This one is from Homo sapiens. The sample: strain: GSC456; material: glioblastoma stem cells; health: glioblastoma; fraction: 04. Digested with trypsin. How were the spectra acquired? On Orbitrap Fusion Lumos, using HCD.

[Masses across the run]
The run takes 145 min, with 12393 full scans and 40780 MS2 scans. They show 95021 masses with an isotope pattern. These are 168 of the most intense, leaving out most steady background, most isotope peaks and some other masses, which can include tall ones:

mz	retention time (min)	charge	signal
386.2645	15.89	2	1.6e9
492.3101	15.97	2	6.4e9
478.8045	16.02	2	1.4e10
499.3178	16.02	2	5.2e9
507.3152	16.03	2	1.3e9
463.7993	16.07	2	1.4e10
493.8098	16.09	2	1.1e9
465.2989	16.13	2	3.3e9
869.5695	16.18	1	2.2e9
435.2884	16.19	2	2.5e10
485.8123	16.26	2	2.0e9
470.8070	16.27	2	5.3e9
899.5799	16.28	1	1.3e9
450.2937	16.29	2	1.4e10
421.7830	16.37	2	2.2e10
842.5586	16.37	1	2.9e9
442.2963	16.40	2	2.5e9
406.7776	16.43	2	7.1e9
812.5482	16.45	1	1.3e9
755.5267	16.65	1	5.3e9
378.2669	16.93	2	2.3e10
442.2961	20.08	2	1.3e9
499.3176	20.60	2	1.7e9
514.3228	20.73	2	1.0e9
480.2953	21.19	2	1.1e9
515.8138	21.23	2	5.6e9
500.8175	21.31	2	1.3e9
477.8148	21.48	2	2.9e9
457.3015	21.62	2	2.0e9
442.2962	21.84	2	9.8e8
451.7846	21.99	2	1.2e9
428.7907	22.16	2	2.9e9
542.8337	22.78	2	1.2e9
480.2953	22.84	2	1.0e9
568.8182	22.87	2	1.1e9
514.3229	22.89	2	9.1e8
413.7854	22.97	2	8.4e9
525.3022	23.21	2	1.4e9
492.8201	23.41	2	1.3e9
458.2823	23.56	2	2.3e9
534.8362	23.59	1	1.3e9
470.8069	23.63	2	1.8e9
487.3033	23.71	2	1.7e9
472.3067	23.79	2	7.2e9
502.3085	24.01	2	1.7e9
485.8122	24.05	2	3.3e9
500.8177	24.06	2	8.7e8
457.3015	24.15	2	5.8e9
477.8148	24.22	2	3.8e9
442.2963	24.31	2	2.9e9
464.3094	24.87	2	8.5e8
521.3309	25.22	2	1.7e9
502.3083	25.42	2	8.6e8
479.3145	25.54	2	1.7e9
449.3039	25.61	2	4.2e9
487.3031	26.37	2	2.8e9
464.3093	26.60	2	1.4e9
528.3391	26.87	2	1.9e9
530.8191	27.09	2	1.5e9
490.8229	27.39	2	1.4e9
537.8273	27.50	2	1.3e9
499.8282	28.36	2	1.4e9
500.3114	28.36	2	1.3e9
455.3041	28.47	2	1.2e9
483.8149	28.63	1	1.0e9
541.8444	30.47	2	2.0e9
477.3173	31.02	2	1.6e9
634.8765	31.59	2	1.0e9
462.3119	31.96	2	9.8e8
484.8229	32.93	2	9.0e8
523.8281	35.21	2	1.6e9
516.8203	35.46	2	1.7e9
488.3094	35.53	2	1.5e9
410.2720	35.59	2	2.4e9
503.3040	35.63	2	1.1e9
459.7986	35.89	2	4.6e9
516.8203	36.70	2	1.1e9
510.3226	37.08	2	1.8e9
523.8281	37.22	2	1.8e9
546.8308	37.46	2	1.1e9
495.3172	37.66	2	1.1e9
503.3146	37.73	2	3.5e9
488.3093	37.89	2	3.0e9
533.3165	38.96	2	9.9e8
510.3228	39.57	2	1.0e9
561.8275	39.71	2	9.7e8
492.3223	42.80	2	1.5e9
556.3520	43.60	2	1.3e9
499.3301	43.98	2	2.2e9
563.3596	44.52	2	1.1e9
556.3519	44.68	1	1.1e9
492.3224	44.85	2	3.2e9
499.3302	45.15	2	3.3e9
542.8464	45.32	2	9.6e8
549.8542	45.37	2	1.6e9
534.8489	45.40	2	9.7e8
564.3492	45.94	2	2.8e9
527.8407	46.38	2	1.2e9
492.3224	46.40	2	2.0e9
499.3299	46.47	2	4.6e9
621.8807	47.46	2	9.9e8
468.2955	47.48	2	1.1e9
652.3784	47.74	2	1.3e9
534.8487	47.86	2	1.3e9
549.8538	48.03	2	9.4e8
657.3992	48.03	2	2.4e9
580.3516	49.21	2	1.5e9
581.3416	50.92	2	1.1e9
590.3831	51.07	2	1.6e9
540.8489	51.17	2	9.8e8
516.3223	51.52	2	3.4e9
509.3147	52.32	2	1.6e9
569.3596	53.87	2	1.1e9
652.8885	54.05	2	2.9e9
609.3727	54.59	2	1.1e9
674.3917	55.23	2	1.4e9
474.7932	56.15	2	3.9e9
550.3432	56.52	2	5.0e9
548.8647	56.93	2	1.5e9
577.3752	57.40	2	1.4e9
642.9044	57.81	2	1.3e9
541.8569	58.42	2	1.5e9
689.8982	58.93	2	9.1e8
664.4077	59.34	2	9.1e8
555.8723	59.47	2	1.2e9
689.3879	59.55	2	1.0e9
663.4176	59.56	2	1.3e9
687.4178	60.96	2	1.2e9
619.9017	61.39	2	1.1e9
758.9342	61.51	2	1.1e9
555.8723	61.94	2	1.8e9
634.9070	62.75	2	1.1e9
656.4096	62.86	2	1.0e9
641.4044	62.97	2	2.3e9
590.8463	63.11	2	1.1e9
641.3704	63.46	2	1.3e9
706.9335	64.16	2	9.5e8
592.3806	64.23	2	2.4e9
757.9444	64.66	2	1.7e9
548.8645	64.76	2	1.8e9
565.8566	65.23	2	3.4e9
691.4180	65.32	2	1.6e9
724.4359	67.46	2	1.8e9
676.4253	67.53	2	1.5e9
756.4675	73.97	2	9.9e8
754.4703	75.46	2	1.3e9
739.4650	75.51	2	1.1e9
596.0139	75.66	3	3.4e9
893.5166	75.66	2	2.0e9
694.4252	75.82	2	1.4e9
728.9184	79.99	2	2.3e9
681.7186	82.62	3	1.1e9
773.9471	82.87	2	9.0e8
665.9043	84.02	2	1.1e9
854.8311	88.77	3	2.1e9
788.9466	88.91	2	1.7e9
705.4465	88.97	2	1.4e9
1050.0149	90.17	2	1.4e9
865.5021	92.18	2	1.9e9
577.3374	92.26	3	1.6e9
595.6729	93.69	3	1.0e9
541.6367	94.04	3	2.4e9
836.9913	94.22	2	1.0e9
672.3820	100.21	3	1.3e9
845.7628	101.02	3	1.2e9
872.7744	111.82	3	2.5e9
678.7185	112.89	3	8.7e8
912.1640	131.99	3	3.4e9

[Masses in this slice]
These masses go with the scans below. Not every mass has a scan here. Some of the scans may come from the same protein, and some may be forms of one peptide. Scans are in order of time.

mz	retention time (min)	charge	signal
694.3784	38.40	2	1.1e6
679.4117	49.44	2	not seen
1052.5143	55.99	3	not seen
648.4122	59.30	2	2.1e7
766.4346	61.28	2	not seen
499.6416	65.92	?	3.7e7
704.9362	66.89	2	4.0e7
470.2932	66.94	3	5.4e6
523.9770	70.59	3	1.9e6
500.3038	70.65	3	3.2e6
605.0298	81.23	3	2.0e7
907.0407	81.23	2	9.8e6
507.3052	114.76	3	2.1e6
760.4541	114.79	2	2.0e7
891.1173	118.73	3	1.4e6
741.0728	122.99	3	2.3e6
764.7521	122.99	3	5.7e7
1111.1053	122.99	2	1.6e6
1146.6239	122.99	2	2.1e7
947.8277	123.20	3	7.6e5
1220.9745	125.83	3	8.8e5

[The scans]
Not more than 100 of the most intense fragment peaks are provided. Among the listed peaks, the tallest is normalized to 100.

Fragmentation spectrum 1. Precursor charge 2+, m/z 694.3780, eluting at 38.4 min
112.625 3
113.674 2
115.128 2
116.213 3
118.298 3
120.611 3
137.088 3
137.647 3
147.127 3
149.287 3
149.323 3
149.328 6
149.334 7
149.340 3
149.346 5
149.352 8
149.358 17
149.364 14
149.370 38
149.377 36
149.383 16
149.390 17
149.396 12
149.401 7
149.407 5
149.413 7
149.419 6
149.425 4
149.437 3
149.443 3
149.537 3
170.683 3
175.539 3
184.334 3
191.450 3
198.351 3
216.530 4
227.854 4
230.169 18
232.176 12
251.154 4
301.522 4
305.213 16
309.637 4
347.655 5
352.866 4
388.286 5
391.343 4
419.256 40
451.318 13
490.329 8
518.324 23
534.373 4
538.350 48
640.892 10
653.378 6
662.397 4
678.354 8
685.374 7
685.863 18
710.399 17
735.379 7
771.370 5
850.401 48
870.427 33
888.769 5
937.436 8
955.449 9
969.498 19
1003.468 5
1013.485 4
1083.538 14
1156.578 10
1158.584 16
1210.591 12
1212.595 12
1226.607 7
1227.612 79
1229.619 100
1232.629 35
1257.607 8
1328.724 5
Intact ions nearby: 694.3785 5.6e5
First choice: [TMTpro]-NVC[Carbamidomethyl]GDSK[TMTpro]
Confidence: confident
Other possibilities: none
Fragment matches:
451.32,y1 +K[TMTpro]
538.35,y2 +S
653.38,y3 +D
710.40,y4 +G
870.43,y5 +C[Carbamidomethyl]
969.50,y6 +V
419.26,b1 +[TMTpro]-N
518.32,b2 +V
678.35,b3 +C[Carbamidomethyl]
735.38,b4 +G
850.40,b5 +D
937.44,b6 +S
490.33,a2
685.37,precursor-18^2
685.86,precursor-17^2
305.21,intact tag

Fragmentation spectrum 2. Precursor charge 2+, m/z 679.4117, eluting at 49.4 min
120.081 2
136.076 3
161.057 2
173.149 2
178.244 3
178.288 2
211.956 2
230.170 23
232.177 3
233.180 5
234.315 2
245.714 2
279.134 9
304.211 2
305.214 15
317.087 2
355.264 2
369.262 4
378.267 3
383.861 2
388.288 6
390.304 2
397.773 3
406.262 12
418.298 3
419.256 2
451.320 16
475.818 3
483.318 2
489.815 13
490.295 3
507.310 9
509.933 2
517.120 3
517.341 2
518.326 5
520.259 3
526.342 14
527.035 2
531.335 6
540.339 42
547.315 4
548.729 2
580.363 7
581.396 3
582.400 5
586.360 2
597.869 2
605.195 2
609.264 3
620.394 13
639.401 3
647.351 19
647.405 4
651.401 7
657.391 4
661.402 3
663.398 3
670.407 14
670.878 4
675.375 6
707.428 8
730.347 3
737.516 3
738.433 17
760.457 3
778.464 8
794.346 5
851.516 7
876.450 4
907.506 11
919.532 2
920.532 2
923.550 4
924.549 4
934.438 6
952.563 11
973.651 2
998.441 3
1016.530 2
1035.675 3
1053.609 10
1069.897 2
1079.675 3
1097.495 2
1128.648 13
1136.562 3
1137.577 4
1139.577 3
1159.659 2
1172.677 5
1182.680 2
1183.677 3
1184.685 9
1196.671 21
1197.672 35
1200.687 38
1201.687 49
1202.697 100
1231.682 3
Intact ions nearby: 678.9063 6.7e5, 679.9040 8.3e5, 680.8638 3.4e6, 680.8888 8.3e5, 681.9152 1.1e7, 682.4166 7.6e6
First choice: [TMTpro]-TTISAEK[TMTpro]
Confidence: confident
Other possibilities: none
Fragment matches:
451.32,y1 +K[TMTpro]
580.36,y2 +E
651.40,y3 +A
738.43,y4 +S
851.52,y5 +I
952.56,y6 +T
406.26,b1 +[TMTpro]-T
507.31,b2 +T
620.39,b3 +I
707.43,b4 +S
778.46,b5 +A
907.51,b6 +E
760.46,b5-18
378.27,a1
670.41,precursor-18^2
305.21,intact tag

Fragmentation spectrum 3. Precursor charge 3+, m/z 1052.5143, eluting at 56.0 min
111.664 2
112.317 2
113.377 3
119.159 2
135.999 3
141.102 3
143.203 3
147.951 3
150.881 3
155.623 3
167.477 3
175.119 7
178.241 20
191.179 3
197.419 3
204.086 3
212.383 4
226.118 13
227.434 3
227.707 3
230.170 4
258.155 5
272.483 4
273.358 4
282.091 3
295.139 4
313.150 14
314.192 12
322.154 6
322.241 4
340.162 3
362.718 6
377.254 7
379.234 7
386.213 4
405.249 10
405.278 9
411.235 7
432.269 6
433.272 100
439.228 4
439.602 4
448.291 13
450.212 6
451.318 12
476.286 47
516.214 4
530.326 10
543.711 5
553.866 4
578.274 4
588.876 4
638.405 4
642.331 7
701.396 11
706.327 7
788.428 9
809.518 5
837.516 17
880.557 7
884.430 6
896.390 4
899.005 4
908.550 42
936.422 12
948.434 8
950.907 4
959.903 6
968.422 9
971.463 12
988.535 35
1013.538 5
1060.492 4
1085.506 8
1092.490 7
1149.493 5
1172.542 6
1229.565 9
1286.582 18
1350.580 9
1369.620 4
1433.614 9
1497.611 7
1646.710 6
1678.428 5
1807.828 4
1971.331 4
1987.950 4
First choice: [TMTpro]-QPPPLAPQSPQGGVM[Oxidation]GGSNSNQQQQM[Oxidation]R
Confidence: confident
Other possibilities: none
Fragment matches:
175.12,y1 +R
322.15,y2 +M[Oxidation]
450.21,y3 +Q
578.27,y4 +Q
706.33,y5 +Q
948.43,y7 +NQ
1350.58,y12
1497.61,y13 +M[Oxidation]
968.42,y18^2
433.27,b1 +[TMTpro]-Q
530.33,b2 +P
837.52,b5 +PPL
908.55,b6 +A
258.16,y2-64
386.21,y3-64
642.33,y5-64
884.43,y7-64
971.46,y8-64
1085.51,y9-64
1172.54,y10-64
1229.57,y11-64
1286.58,y12-64
1433.61,y13-64
936.42,y18-64^2
959.90,y18-17^2
405.28,a1
809.52,a5
880.56,a6
295.14,internal-PQS-18
313.15,internal-PQS
340.16,internal-PQGG
379.23,internal-PPLA
405.25,internal-PPPL
439.23,internal-PQGGV
476.29,internal-PPPLA

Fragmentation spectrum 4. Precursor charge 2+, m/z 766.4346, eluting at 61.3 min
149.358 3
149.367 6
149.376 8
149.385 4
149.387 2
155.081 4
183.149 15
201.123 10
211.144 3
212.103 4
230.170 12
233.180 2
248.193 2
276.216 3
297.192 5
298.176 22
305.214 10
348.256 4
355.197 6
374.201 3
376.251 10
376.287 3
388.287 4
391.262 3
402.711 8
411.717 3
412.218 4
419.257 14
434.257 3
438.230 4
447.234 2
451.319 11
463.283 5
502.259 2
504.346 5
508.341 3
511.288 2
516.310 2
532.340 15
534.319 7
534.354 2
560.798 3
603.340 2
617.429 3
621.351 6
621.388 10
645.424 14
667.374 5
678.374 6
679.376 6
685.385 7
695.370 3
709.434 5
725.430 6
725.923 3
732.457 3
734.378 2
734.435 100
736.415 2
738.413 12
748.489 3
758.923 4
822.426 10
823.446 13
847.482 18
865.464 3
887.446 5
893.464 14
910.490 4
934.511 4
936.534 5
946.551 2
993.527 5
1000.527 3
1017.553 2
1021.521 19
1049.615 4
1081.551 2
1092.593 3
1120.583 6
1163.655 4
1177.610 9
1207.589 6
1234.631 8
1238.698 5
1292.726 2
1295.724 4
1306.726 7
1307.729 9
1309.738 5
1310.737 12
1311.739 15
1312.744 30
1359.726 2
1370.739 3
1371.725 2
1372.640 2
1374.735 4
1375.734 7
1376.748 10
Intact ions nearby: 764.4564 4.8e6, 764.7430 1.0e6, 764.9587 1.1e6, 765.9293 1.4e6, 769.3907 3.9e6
First choice: [TMTpro]-NLISDSM[Oxidation]K[TMTpro]
Confidence: confident
Other possibilities: none
Fragment matches:
451.32,y1 +K[TMTpro]
685.39,y3 +SM[Oxidation]
887.45,y5 +SD
1000.53,y6 +I
419.26,b1 +[TMTpro]-N
532.34,b2 +L
645.42,b3 +I
732.46,b4 +S
847.48,b5 +D
934.51,b6 +S
1081.55,b7 +M[Oxidation]
534.35,y2-64
621.39,y3-64
667.37,y3-18
736.42,y4-64
823.45,y5-64
936.53,y6-64
1049.62,y7-64
1017.55,b7-64
391.26,a1
504.35,a2
617.43,a3
734.44,precursor-64^2
305.21,intact tag

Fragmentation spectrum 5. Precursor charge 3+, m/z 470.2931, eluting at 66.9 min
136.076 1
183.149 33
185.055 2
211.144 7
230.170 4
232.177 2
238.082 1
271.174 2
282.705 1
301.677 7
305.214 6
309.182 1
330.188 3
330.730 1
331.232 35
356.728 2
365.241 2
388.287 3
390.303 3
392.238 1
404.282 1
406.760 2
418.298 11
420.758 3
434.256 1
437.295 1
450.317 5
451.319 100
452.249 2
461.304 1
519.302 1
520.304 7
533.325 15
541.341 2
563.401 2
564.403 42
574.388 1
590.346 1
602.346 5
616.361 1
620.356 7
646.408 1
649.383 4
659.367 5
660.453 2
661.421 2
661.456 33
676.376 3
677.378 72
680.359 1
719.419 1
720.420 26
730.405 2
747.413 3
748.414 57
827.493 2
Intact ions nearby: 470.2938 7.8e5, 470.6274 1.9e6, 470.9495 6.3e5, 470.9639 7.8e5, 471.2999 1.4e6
First choice: [TMTpro]-LDSGAPIK[TMTpro]
Confidence: confident
Other possibilities: none
Fragment matches:
451.32,y1 +K[TMTpro]
564.40,y2 +I
282.71,y2^2
661.46,y3 +P
331.23,y3^2
418.30,b1 +[TMTpro]-L
533.33,b2 +D
620.36,b3 +S
677.38,b4 +G
748.41,b5 +A
602.35,b3-18
659.37,b4-18
730.41,b5-18
390.30,a1
649.38,a4
720.42,a5
183.15,internal-PI-28
211.14,internal-PI
305.21,intact tag

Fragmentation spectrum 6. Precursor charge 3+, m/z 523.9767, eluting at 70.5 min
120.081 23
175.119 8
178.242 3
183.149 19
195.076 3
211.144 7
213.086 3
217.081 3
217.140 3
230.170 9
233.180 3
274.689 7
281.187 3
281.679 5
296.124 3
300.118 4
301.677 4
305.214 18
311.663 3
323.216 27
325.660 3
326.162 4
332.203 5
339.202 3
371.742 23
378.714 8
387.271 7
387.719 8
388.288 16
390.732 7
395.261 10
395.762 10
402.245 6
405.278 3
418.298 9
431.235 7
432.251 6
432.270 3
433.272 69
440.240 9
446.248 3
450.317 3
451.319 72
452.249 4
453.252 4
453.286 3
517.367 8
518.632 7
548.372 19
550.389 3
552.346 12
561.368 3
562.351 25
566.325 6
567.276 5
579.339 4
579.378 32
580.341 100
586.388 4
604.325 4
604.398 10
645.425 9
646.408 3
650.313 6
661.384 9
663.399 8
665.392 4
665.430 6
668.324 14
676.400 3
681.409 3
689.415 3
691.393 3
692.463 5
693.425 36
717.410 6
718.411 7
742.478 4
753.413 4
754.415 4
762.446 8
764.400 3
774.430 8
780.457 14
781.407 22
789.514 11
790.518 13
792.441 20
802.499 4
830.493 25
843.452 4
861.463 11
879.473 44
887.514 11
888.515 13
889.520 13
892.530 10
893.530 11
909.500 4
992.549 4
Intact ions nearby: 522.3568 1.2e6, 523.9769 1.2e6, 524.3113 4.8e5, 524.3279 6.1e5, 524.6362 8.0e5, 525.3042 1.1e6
First choice: [TMTpro]-M[Oxidation]DTLPIQK[TMTpro]
Confidence: confident
Other possibilities: none
Fragment matches:
451.32,y1 +K[TMTpro]
579.38,y2 +Q
692.46,y3 +I
789.51,y4 +P
395.26,y4^2
452.25,b1 +[TMTpro]-M[Oxidation]
567.28,b2 +D
668.32,b3 +T
781.41,b4 +L
561.37,y2-18
562.35,y2-17
281.68,y2-17^2
604.33,b3-64
650.31,b3-18
717.41,b4-64
753.41,a4
305.21,intact tag
395.76,y4^2 iso1

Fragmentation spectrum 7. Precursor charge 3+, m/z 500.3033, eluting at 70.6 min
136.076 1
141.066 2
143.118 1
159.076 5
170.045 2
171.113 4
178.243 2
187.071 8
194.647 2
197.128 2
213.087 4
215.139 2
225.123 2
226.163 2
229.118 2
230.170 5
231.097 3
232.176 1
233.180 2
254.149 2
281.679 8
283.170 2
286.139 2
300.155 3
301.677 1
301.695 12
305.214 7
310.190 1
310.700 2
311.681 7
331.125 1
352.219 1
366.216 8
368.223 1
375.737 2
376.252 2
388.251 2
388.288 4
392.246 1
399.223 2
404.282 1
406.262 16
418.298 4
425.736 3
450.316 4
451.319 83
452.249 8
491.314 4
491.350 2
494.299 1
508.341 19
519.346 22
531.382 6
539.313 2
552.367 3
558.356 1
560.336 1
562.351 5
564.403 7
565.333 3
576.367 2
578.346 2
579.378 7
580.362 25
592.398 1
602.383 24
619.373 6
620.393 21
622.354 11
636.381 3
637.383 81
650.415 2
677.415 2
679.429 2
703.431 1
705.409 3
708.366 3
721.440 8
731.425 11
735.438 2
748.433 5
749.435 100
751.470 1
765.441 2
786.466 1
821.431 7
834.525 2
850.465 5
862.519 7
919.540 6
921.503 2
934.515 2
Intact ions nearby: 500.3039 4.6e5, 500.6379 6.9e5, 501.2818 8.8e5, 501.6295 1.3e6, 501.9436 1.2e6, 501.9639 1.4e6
First choice: [TMTpro]-TITELGEK[TMTpro]
Confidence: confident
Other possibilities: none
Fragment matches:
451.32,y1 +K[TMTpro]
226.16,y1^2
580.36,y2 +E
637.38,y3 +G
375.74,y4^2 +L
406.26,b1 +[TMTpro]-T
519.35,b2 +I
620.39,b3 +T
749.44,b4 +E
862.52,b5 +L
919.54,b6 +G
562.35,y2-18
281.68,y2-18^2
619.37,y3-18
310.19,y3-18^2
602.38,b3-18
731.43,b4-18
491.35,a2
592.40,a3
721.44,a4
834.53,a5
494.30,precursor-18^3
143.12,internal-LG-28
159.08,internal-GE-28
171.11,internal-LG
187.07,internal-GE
197.13,internal-IT-18
213.09,internal-TE-18
215.14,internal-IT
231.10,internal-TE
300.16,internal-ELG
305.21,intact tag

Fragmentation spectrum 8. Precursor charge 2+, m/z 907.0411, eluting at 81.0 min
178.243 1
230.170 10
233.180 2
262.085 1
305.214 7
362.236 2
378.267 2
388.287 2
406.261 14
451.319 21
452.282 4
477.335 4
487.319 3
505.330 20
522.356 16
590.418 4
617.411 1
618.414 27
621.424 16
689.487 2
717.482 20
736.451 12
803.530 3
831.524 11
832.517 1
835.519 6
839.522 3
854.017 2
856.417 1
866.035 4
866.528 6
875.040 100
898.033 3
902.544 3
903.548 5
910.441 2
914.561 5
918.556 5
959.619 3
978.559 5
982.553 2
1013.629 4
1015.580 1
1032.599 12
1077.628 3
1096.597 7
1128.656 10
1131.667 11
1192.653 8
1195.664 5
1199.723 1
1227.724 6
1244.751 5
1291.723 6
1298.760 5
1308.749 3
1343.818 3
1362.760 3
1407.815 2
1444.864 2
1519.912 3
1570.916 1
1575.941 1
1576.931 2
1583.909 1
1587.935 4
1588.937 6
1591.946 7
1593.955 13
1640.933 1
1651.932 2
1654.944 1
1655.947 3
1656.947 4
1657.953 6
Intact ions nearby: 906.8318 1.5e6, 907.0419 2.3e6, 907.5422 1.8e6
First choice: [TMTpro]-TVIVNM[Oxidation]VDVAK[TMTpro]
Confidence: confident
Other possibilities: none
Fragment matches:
451.32,y1 +K[TMTpro]
522.36,y2 +A
621.42,y3 +V
736.45,y4 +D
835.52,y5 +V
982.55,y6 +M[Oxidation]
1096.60,y7 +N
1195.66,y8 +V
1308.75,y9 +I
1407.82,y10 +V
406.26,b1 +[TMTpro]-T
505.33,b2 +V
618.41,b3 +I
717.48,b4 +V
831.52,b5 +N
978.56,b6 +M[Oxidation]
1077.63,b7 +V
1192.65,b8 +D
1291.72,b9 +V
1362.76,b10 +A
918.56,y6-64
1032.60,y7-64
1131.67,y8-64
1244.75,y9-64
1343.82,y10-64
487.32,b2-18
914.56,b6-64
1013.63,b7-64
1128.66,b8-64
1227.72,b9-64
1298.76,b10-64
378.27,a1
477.34,a2
590.42,a3
689.49,a4
803.53,a5
875.04,precursor-64^2
898.03,precursor-18^2
262.09,internal-NM[Oxidation]
305.21,intact tag

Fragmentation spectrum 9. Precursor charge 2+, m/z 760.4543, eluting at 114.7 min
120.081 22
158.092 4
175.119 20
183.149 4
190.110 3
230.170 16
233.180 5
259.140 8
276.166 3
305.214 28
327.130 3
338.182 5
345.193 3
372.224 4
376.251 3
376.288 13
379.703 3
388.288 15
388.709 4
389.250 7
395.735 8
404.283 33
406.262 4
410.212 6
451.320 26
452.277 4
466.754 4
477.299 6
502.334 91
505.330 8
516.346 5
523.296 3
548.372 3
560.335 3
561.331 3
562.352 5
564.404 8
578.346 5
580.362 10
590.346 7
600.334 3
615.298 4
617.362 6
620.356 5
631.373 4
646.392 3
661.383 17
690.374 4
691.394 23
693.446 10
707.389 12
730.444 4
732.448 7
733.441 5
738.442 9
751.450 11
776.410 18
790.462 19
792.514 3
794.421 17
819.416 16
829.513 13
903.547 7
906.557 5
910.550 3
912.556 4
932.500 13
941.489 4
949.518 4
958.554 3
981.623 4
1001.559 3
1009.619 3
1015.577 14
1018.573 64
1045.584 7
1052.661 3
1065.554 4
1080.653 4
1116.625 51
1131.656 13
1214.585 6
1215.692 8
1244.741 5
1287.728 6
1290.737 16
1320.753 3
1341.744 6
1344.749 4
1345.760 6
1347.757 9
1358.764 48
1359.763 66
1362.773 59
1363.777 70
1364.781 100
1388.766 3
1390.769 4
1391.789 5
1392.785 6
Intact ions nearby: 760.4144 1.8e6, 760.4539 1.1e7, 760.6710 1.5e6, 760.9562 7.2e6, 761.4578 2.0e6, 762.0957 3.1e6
First choice: [TMTpro]-VTGEVLDILTR
Confidence: confident
Other possibilities: none
Fragment matches:
175.12,y1 +R
276.17,y2 +T
389.25,y3 +L
502.33,y4 +I
617.36,y5 +D
730.44,y6 +L
829.51,y7 +V
958.55,y8 +E
1015.58,y9 +G
1116.63,y10 +T
404.28,b1 +[TMTpro]-V
505.33,b2 +T
562.35,b3 +G
691.39,b4 +E
790.46,b5 +V
903.55,b6 +L
1018.57,b7 +D
1131.66,b8 +I
1244.74,b9 +L
158.09,y1-17
259.14,y2-17
372.22,y3-17
600.33,y5-17
376.29,a1
751.45,precursor-18^2
305.21,intact tag

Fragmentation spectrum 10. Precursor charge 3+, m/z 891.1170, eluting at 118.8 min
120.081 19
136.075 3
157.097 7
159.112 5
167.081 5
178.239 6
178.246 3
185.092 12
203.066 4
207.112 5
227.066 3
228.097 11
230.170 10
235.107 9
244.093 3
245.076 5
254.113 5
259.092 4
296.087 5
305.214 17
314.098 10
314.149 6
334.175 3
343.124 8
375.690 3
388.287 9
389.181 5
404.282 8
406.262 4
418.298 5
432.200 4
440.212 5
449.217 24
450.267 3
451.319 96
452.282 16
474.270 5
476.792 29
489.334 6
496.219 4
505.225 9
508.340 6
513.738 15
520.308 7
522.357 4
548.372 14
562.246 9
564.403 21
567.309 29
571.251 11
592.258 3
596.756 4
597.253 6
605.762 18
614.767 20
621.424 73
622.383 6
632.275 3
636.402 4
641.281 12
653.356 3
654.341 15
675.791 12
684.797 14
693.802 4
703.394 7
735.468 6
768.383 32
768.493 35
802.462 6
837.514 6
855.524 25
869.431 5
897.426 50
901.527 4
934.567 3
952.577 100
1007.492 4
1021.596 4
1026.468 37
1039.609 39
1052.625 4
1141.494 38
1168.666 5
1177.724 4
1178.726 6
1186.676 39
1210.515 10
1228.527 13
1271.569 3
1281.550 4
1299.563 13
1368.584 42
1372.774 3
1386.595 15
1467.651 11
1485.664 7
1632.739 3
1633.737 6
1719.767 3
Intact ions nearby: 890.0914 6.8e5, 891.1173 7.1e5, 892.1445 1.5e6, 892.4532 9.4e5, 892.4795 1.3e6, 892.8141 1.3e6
First choice: [TMTpro]-FDSNEEDSASVFSPSFGLK[TMTpro]
Confidence: confident
Other possibilities: none
Fragment matches:
451.32,y1 +K[TMTpro]
564.40,y2 +L
621.42,y3 +G
768.49,y4 +F
855.52,y5 +S
952.58,y6 +P
476.79,y6^2
1039.61,y7 +S
520.31,y7^2
1186.68,y8 +F
1372.77,y10 +SV
452.28,b1 +[TMTpro]-F
567.31,b2 +D
654.34,b3 +S
768.38,b4 +N
897.43,b5 +E
1026.47,b6 +E
1141.49,b7 +D
1228.53,b8 +S
1299.56,b9 +A
1386.60,b10 +S
1485.66,b11 +V
1632.74,b12 +F
1719.77,b13 +S
837.51,y5-18
934.57,y6-18
1021.60,y7-18
1168.67,y8-18
1210.52,b8-18
1281.55,b9-18
1368.58,b10-18
1467.65,b11-18
869.43,a5
1271.57,a9
157.10,internal-SP-28
167.08,internal-SP-18
185.09,internal-SP
203.07,internal-DS
207.11,internal-FS-28
227.07,internal-ED-18
235.11,internal-FS
244.09,internal-NE
245.08,internal-ED
259.09,internal-EE
334.18,internal-SVF
389.18,internal-PSFG
120.08,imm F
305.21,intact tag
1633.74,b12 iso1

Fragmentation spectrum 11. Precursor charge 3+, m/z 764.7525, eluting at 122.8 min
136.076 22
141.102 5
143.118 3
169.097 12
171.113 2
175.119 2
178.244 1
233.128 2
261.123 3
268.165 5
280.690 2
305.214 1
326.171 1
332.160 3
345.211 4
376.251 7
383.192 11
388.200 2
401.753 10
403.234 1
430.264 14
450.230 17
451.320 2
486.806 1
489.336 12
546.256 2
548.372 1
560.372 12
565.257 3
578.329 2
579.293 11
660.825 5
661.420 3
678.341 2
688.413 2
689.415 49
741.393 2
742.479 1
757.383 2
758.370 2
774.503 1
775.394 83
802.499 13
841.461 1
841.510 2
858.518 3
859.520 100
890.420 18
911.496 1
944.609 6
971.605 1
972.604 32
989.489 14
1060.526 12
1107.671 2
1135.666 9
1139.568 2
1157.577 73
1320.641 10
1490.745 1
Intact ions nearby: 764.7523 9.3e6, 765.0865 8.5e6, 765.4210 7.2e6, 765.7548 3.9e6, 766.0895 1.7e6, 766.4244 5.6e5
First choice: [TMTpro]-AIAELGIYPAVDPLDSTSR
Confidence: confident
Other possibilities: none
Fragment matches:
175.12,y1 +R
450.23,y4 +STS
565.26,y5 +D
678.34,y6 +L
775.39,y7 +P
388.20,y7^2
890.42,y8 +D
989.49,y9 +V
1060.53,y10 +A
1157.58,y11 +P
579.29,y11^2
1320.64,y12 +Y
660.83,y12^2
1490.75,y14 +GI
376.25,b1 +[TMTpro]-A
489.34,b2 +I
560.37,b3 +A
689.42,b4 +E
802.50,b5 +L
859.52,b6 +G
972.60,b7 +I
1135.67,b8 +Y
757.38,y7-18
758.37,y7-17
1139.57,y11-18
841.51,b6-18
661.42,a4
774.50,a5
944.61,a7
1107.67,a8
141.10,internal-PA-28
143.12,internal-LG-28
169.10,internal-PA
171.11,internal-LG
233.13,internal-YP-28
261.12,internal-YP
268.17,internal-PAV
326.17,internal-DPL
332.16,internal-YPA
383.19,internal-PAVD
136.08,imm Y
305.21,intact tag

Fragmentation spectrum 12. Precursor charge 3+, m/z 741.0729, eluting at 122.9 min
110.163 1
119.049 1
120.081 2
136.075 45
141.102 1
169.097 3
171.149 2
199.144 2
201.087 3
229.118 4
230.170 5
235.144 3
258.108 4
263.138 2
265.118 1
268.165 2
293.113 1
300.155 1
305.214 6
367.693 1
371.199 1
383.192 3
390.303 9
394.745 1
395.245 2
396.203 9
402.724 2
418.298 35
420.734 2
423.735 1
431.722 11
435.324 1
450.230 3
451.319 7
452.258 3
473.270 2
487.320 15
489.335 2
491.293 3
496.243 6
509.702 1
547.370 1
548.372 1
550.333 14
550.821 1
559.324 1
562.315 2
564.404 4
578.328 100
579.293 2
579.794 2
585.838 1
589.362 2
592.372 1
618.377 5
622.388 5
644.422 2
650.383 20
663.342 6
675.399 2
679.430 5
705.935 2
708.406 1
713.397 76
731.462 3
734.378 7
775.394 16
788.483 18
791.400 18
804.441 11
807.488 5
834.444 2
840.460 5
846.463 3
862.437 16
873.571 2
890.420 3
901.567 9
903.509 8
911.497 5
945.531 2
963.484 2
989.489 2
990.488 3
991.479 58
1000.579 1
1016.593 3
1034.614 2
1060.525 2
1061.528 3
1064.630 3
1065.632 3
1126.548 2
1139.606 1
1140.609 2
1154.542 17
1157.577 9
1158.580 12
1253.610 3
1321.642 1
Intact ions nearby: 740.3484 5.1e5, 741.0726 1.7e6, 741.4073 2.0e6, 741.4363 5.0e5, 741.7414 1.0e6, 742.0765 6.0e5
Compared with scan 11, the neutral mass is about 71.04 Da lighter. The two peak together, so the shorter may have broken off the longer in the ion source. The peaks in common include scan 11's y4, y7, y8, y9, y10, y11 and y11^2. Shifted by that mass: that scan's b2 to 418.30 (b1 here), b3 to 489.34 (b2 here), b4 to 618.38 (b3 here), b5 to 731.46 (b4 here), b6 to 788.48 (b5 here).
First choice: [TMTpro]-IAELGIYPAVDPLDSTSR
Confidence: confident
Other possibilities: none
Fragment matches:
450.23,y4
775.39,y7 +PLD
890.42,y8 +D
989.49,y9 +V
1060.53,y10 +A
1157.58,y11 +P
579.29,y11^2
418.30,b1 +[TMTpro]-I
489.34,b2 +A
618.38,b3 +E
731.46,b4 +L
788.48,b5 +G
901.57,b6 +I
1064.63,b7 +Y
390.30,a1
873.57,a6
268.17,internal-PAV
300.16,internal-ELG
383.19,internal-PAVD
136.08,imm Y
305.21,intact tag
579.79,y11^2 iso1
990.49,y9 iso1
1061.53,y10 iso1
1065.63,b7 iso1

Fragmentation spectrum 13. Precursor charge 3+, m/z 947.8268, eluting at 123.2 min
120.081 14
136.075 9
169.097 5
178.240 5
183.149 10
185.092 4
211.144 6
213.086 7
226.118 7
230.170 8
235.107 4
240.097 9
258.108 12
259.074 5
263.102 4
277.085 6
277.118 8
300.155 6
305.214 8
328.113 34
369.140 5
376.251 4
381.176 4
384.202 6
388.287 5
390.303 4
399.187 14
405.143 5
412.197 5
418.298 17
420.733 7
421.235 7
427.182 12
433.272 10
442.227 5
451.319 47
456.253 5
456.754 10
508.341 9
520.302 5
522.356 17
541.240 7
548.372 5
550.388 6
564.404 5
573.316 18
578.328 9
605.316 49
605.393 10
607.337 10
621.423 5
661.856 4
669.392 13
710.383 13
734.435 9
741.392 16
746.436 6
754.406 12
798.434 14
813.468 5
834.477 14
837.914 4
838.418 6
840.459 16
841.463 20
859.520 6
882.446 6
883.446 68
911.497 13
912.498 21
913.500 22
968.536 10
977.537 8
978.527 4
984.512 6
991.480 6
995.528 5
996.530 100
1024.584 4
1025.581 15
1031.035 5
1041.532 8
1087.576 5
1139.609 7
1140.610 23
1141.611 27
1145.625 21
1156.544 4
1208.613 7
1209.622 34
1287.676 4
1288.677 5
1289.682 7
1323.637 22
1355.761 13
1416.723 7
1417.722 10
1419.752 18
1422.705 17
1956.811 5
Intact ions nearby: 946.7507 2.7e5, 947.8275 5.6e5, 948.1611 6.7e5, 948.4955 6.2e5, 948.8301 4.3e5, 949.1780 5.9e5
First choice: [TMTpro]-QSSFEIPDDVPLPAGWEM[Oxidation]AK[TMTpro]
Confidence: confident
Other possibilities: none
Fragment matches:
451.32,y1 +K[TMTpro]
522.36,y2 +A
669.39,y3 +M[Oxidation]
798.43,y4 +E
984.51,y5 +W
1041.53,y6 +G
1209.62,y8 +PA
605.32,y8^2
661.86,y9^2 +L
1419.75,y10 +P
710.38,y10^2
433.27,b1 +[TMTpro]-Q
520.30,b2 +S
607.34,b3 +S
754.41,b4 +F
883.45,b5 +E
996.53,b6 +I
1208.61,b8 +PD
1323.64,b9 +D
1422.71,b10 +V
605.39,y3-64
734.44,y4-64
977.54,y6-64
1145.63,y8-64
573.32,y8-64^2
1355.76,y10-64
978.53,b6-18
968.54,a6
169.10,internal-PA
183.15,internal-IP-28
185.09,internal-PD-28
211.14,internal-IP
213.09,internal-PD
226.12,internal-PAG
235.11,internal-SF
259.07,internal-EM[Oxidation]-18
277.09,internal-EM[Oxidation]
277.12,internal-FE
328.11,internal-PDD
412.20,internal-PAGW
427.18,internal-PDDV
541.24,internal-PAGWE
120.08,imm F
305.21,intact tag

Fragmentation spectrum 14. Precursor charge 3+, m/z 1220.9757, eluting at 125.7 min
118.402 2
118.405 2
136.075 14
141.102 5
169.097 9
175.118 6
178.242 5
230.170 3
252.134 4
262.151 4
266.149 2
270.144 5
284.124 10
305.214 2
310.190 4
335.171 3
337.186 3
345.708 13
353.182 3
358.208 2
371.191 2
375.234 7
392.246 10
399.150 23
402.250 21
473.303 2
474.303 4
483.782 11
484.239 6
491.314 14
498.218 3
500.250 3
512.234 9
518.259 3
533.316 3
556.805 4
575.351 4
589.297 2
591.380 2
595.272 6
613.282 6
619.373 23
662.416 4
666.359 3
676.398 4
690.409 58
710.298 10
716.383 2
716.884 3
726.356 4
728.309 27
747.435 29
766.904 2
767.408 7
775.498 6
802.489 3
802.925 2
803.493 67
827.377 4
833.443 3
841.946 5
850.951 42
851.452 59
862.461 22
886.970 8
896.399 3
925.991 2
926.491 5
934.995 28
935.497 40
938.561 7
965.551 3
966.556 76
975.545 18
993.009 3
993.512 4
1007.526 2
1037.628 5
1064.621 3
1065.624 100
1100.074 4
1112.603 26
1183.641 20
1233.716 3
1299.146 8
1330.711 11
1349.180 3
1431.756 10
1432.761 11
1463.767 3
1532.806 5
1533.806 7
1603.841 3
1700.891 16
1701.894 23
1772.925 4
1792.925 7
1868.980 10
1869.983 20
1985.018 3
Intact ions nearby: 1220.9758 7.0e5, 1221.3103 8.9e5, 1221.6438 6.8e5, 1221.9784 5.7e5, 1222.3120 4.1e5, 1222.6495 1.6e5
First choice: [TMTpro]-SVQAIYVPADDLTDPAPATTFAHLDATTVLSR
Confidence: confident
Other possibilities: none
Fragment matches:
175.12,y1 +R
262.15,y2 +S
375.23,y3 +L
474.30,y4 +V
575.35,y5 +T
676.40,y6 +T
747.44,y7 +A
862.46,y8 +D
975.55,y9 +L
1112.60,y10 +H
556.81,y10^2
1183.64,y11 +A
1330.71,y12 +F
1431.76,y13 +T
716.38,y13^2
1532.81,y14 +T
766.90,y14^2
1603.84,y15 +A
1700.89,y16 +P
850.95,y16^2
1868.98,y18 +PA
935.00,y18^2
392.25,b1 +[TMTpro]-S
491.31,b2 +V
619.37,b3 +Q
690.41,b4 +A
803.49,b5 +I
966.56,b6 +Y
1065.62,b7 +V
1233.72,b9 +PA
1463.77,b11 +DD
1792.93,b14 +LTD
358.21,y3-17
841.95,y16-18^2
925.99,y18-18^2
473.30,b2-18
591.38,a3
662.42,a4
775.50,a5
938.56,a6
1037.63,a7
141.10,internal-PA-28
169.10,internal-PA
252.13,internal-PAT-18
266.15,internal-PAP
270.14,internal-PAT
284.12,internal-PAD
337.19,internal-PAPA
371.19,internal-PATT
399.15,internal-PADD
512.23,internal-PADDL
518.26,internal-PATTF
589.30,internal-PATTFA
613.28,internal-PADDLT
136.08,imm Y
305.21,intact tag
716.88,y13^2 iso1
851.45,y16^2 iso1
935.50,y18^2 iso1
1432.76,y13 iso1
1533.81,y14 iso1
1701.89,y16 iso1
1869.98,y18 iso1

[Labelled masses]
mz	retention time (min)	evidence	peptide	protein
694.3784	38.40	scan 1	[TMTpro]-NVC[Carbamidomethyl]GDSK[TMTpro]	EEF1A2
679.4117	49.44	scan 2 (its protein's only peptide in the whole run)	[TMTpro]-TTISAEK[TMTpro]	UTP20 (rests on one peptide)
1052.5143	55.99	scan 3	[TMTpro]-QPPPLAPQSPQGGVM[Oxidation]GGSNSNQQQQM[Oxidation]R	YAP1
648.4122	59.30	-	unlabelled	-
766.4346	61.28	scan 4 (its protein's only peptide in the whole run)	[TMTpro]-NLISDSM[Oxidation]K[TMTpro]	POLR1E (rests on one peptide)
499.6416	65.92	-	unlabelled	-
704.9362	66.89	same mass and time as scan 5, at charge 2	[TMTpro]-LDSGAPIK[TMTpro]	ATP5F1B
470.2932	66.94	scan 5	[TMTpro]-LDSGAPIK[TMTpro]	ATP5F1B
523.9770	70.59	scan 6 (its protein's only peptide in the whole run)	[TMTpro]-M[Oxidation]DTLPIQK[TMTpro]	OMA1 (rests on one peptide)
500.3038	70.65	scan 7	[TMTpro]-TITELGEK[TMTpro]	DLST
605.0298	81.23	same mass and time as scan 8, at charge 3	[TMTpro]-TVIVNM[Oxidation]VDVAK[TMTpro]	EIF5
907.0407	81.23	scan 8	[TMTpro]-TVIVNM[Oxidation]VDVAK[TMTpro]	EIF5
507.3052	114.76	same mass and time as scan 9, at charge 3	[TMTpro]-VTGEVLDILTR	FLOT1
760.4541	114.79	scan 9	[TMTpro]-VTGEVLDILTR	FLOT1
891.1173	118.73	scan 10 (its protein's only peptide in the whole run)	[TMTpro]-FDSNEEDSASVFSPSFGLK[TMTpro]	TOP2B (rests on one peptide)
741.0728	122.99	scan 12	[TMTpro]-IAELGIYPAVDPLDSTSR	ATP5F1B
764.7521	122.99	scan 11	[TMTpro]-AIAELGIYPAVDPLDSTSR	ATP5F1B
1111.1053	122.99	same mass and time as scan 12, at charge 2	[TMTpro]-IAELGIYPAVDPLDSTSR	ATP5F1B
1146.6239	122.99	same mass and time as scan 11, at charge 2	[TMTpro]-AIAELGIYPAVDPLDSTSR	ATP5F1B
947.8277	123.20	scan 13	[TMTpro]-QSSFEIPDDVPLPAGWEM[Oxidation]AK[TMTpro]	YAP1
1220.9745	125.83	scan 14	[TMTpro]-SVQAIYVPADDLTDPAPATTFAHLDATTVLSR	ATP5F1B

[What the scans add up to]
- Scans 3 and 13: 2 peptides of Transcriptional coactivator YAP1 (YAP1, P46937). These scans cover residues 162-181 and 281-307 of its 504 residues.
- Scans 5, 11, 12 and 14: 4 peptides of ATP synthase F(1) complex subunit beta, mitochondrial (ATP5F1B, P06576). These scans cover residues 126-133 and 356-406 of its 529 residues.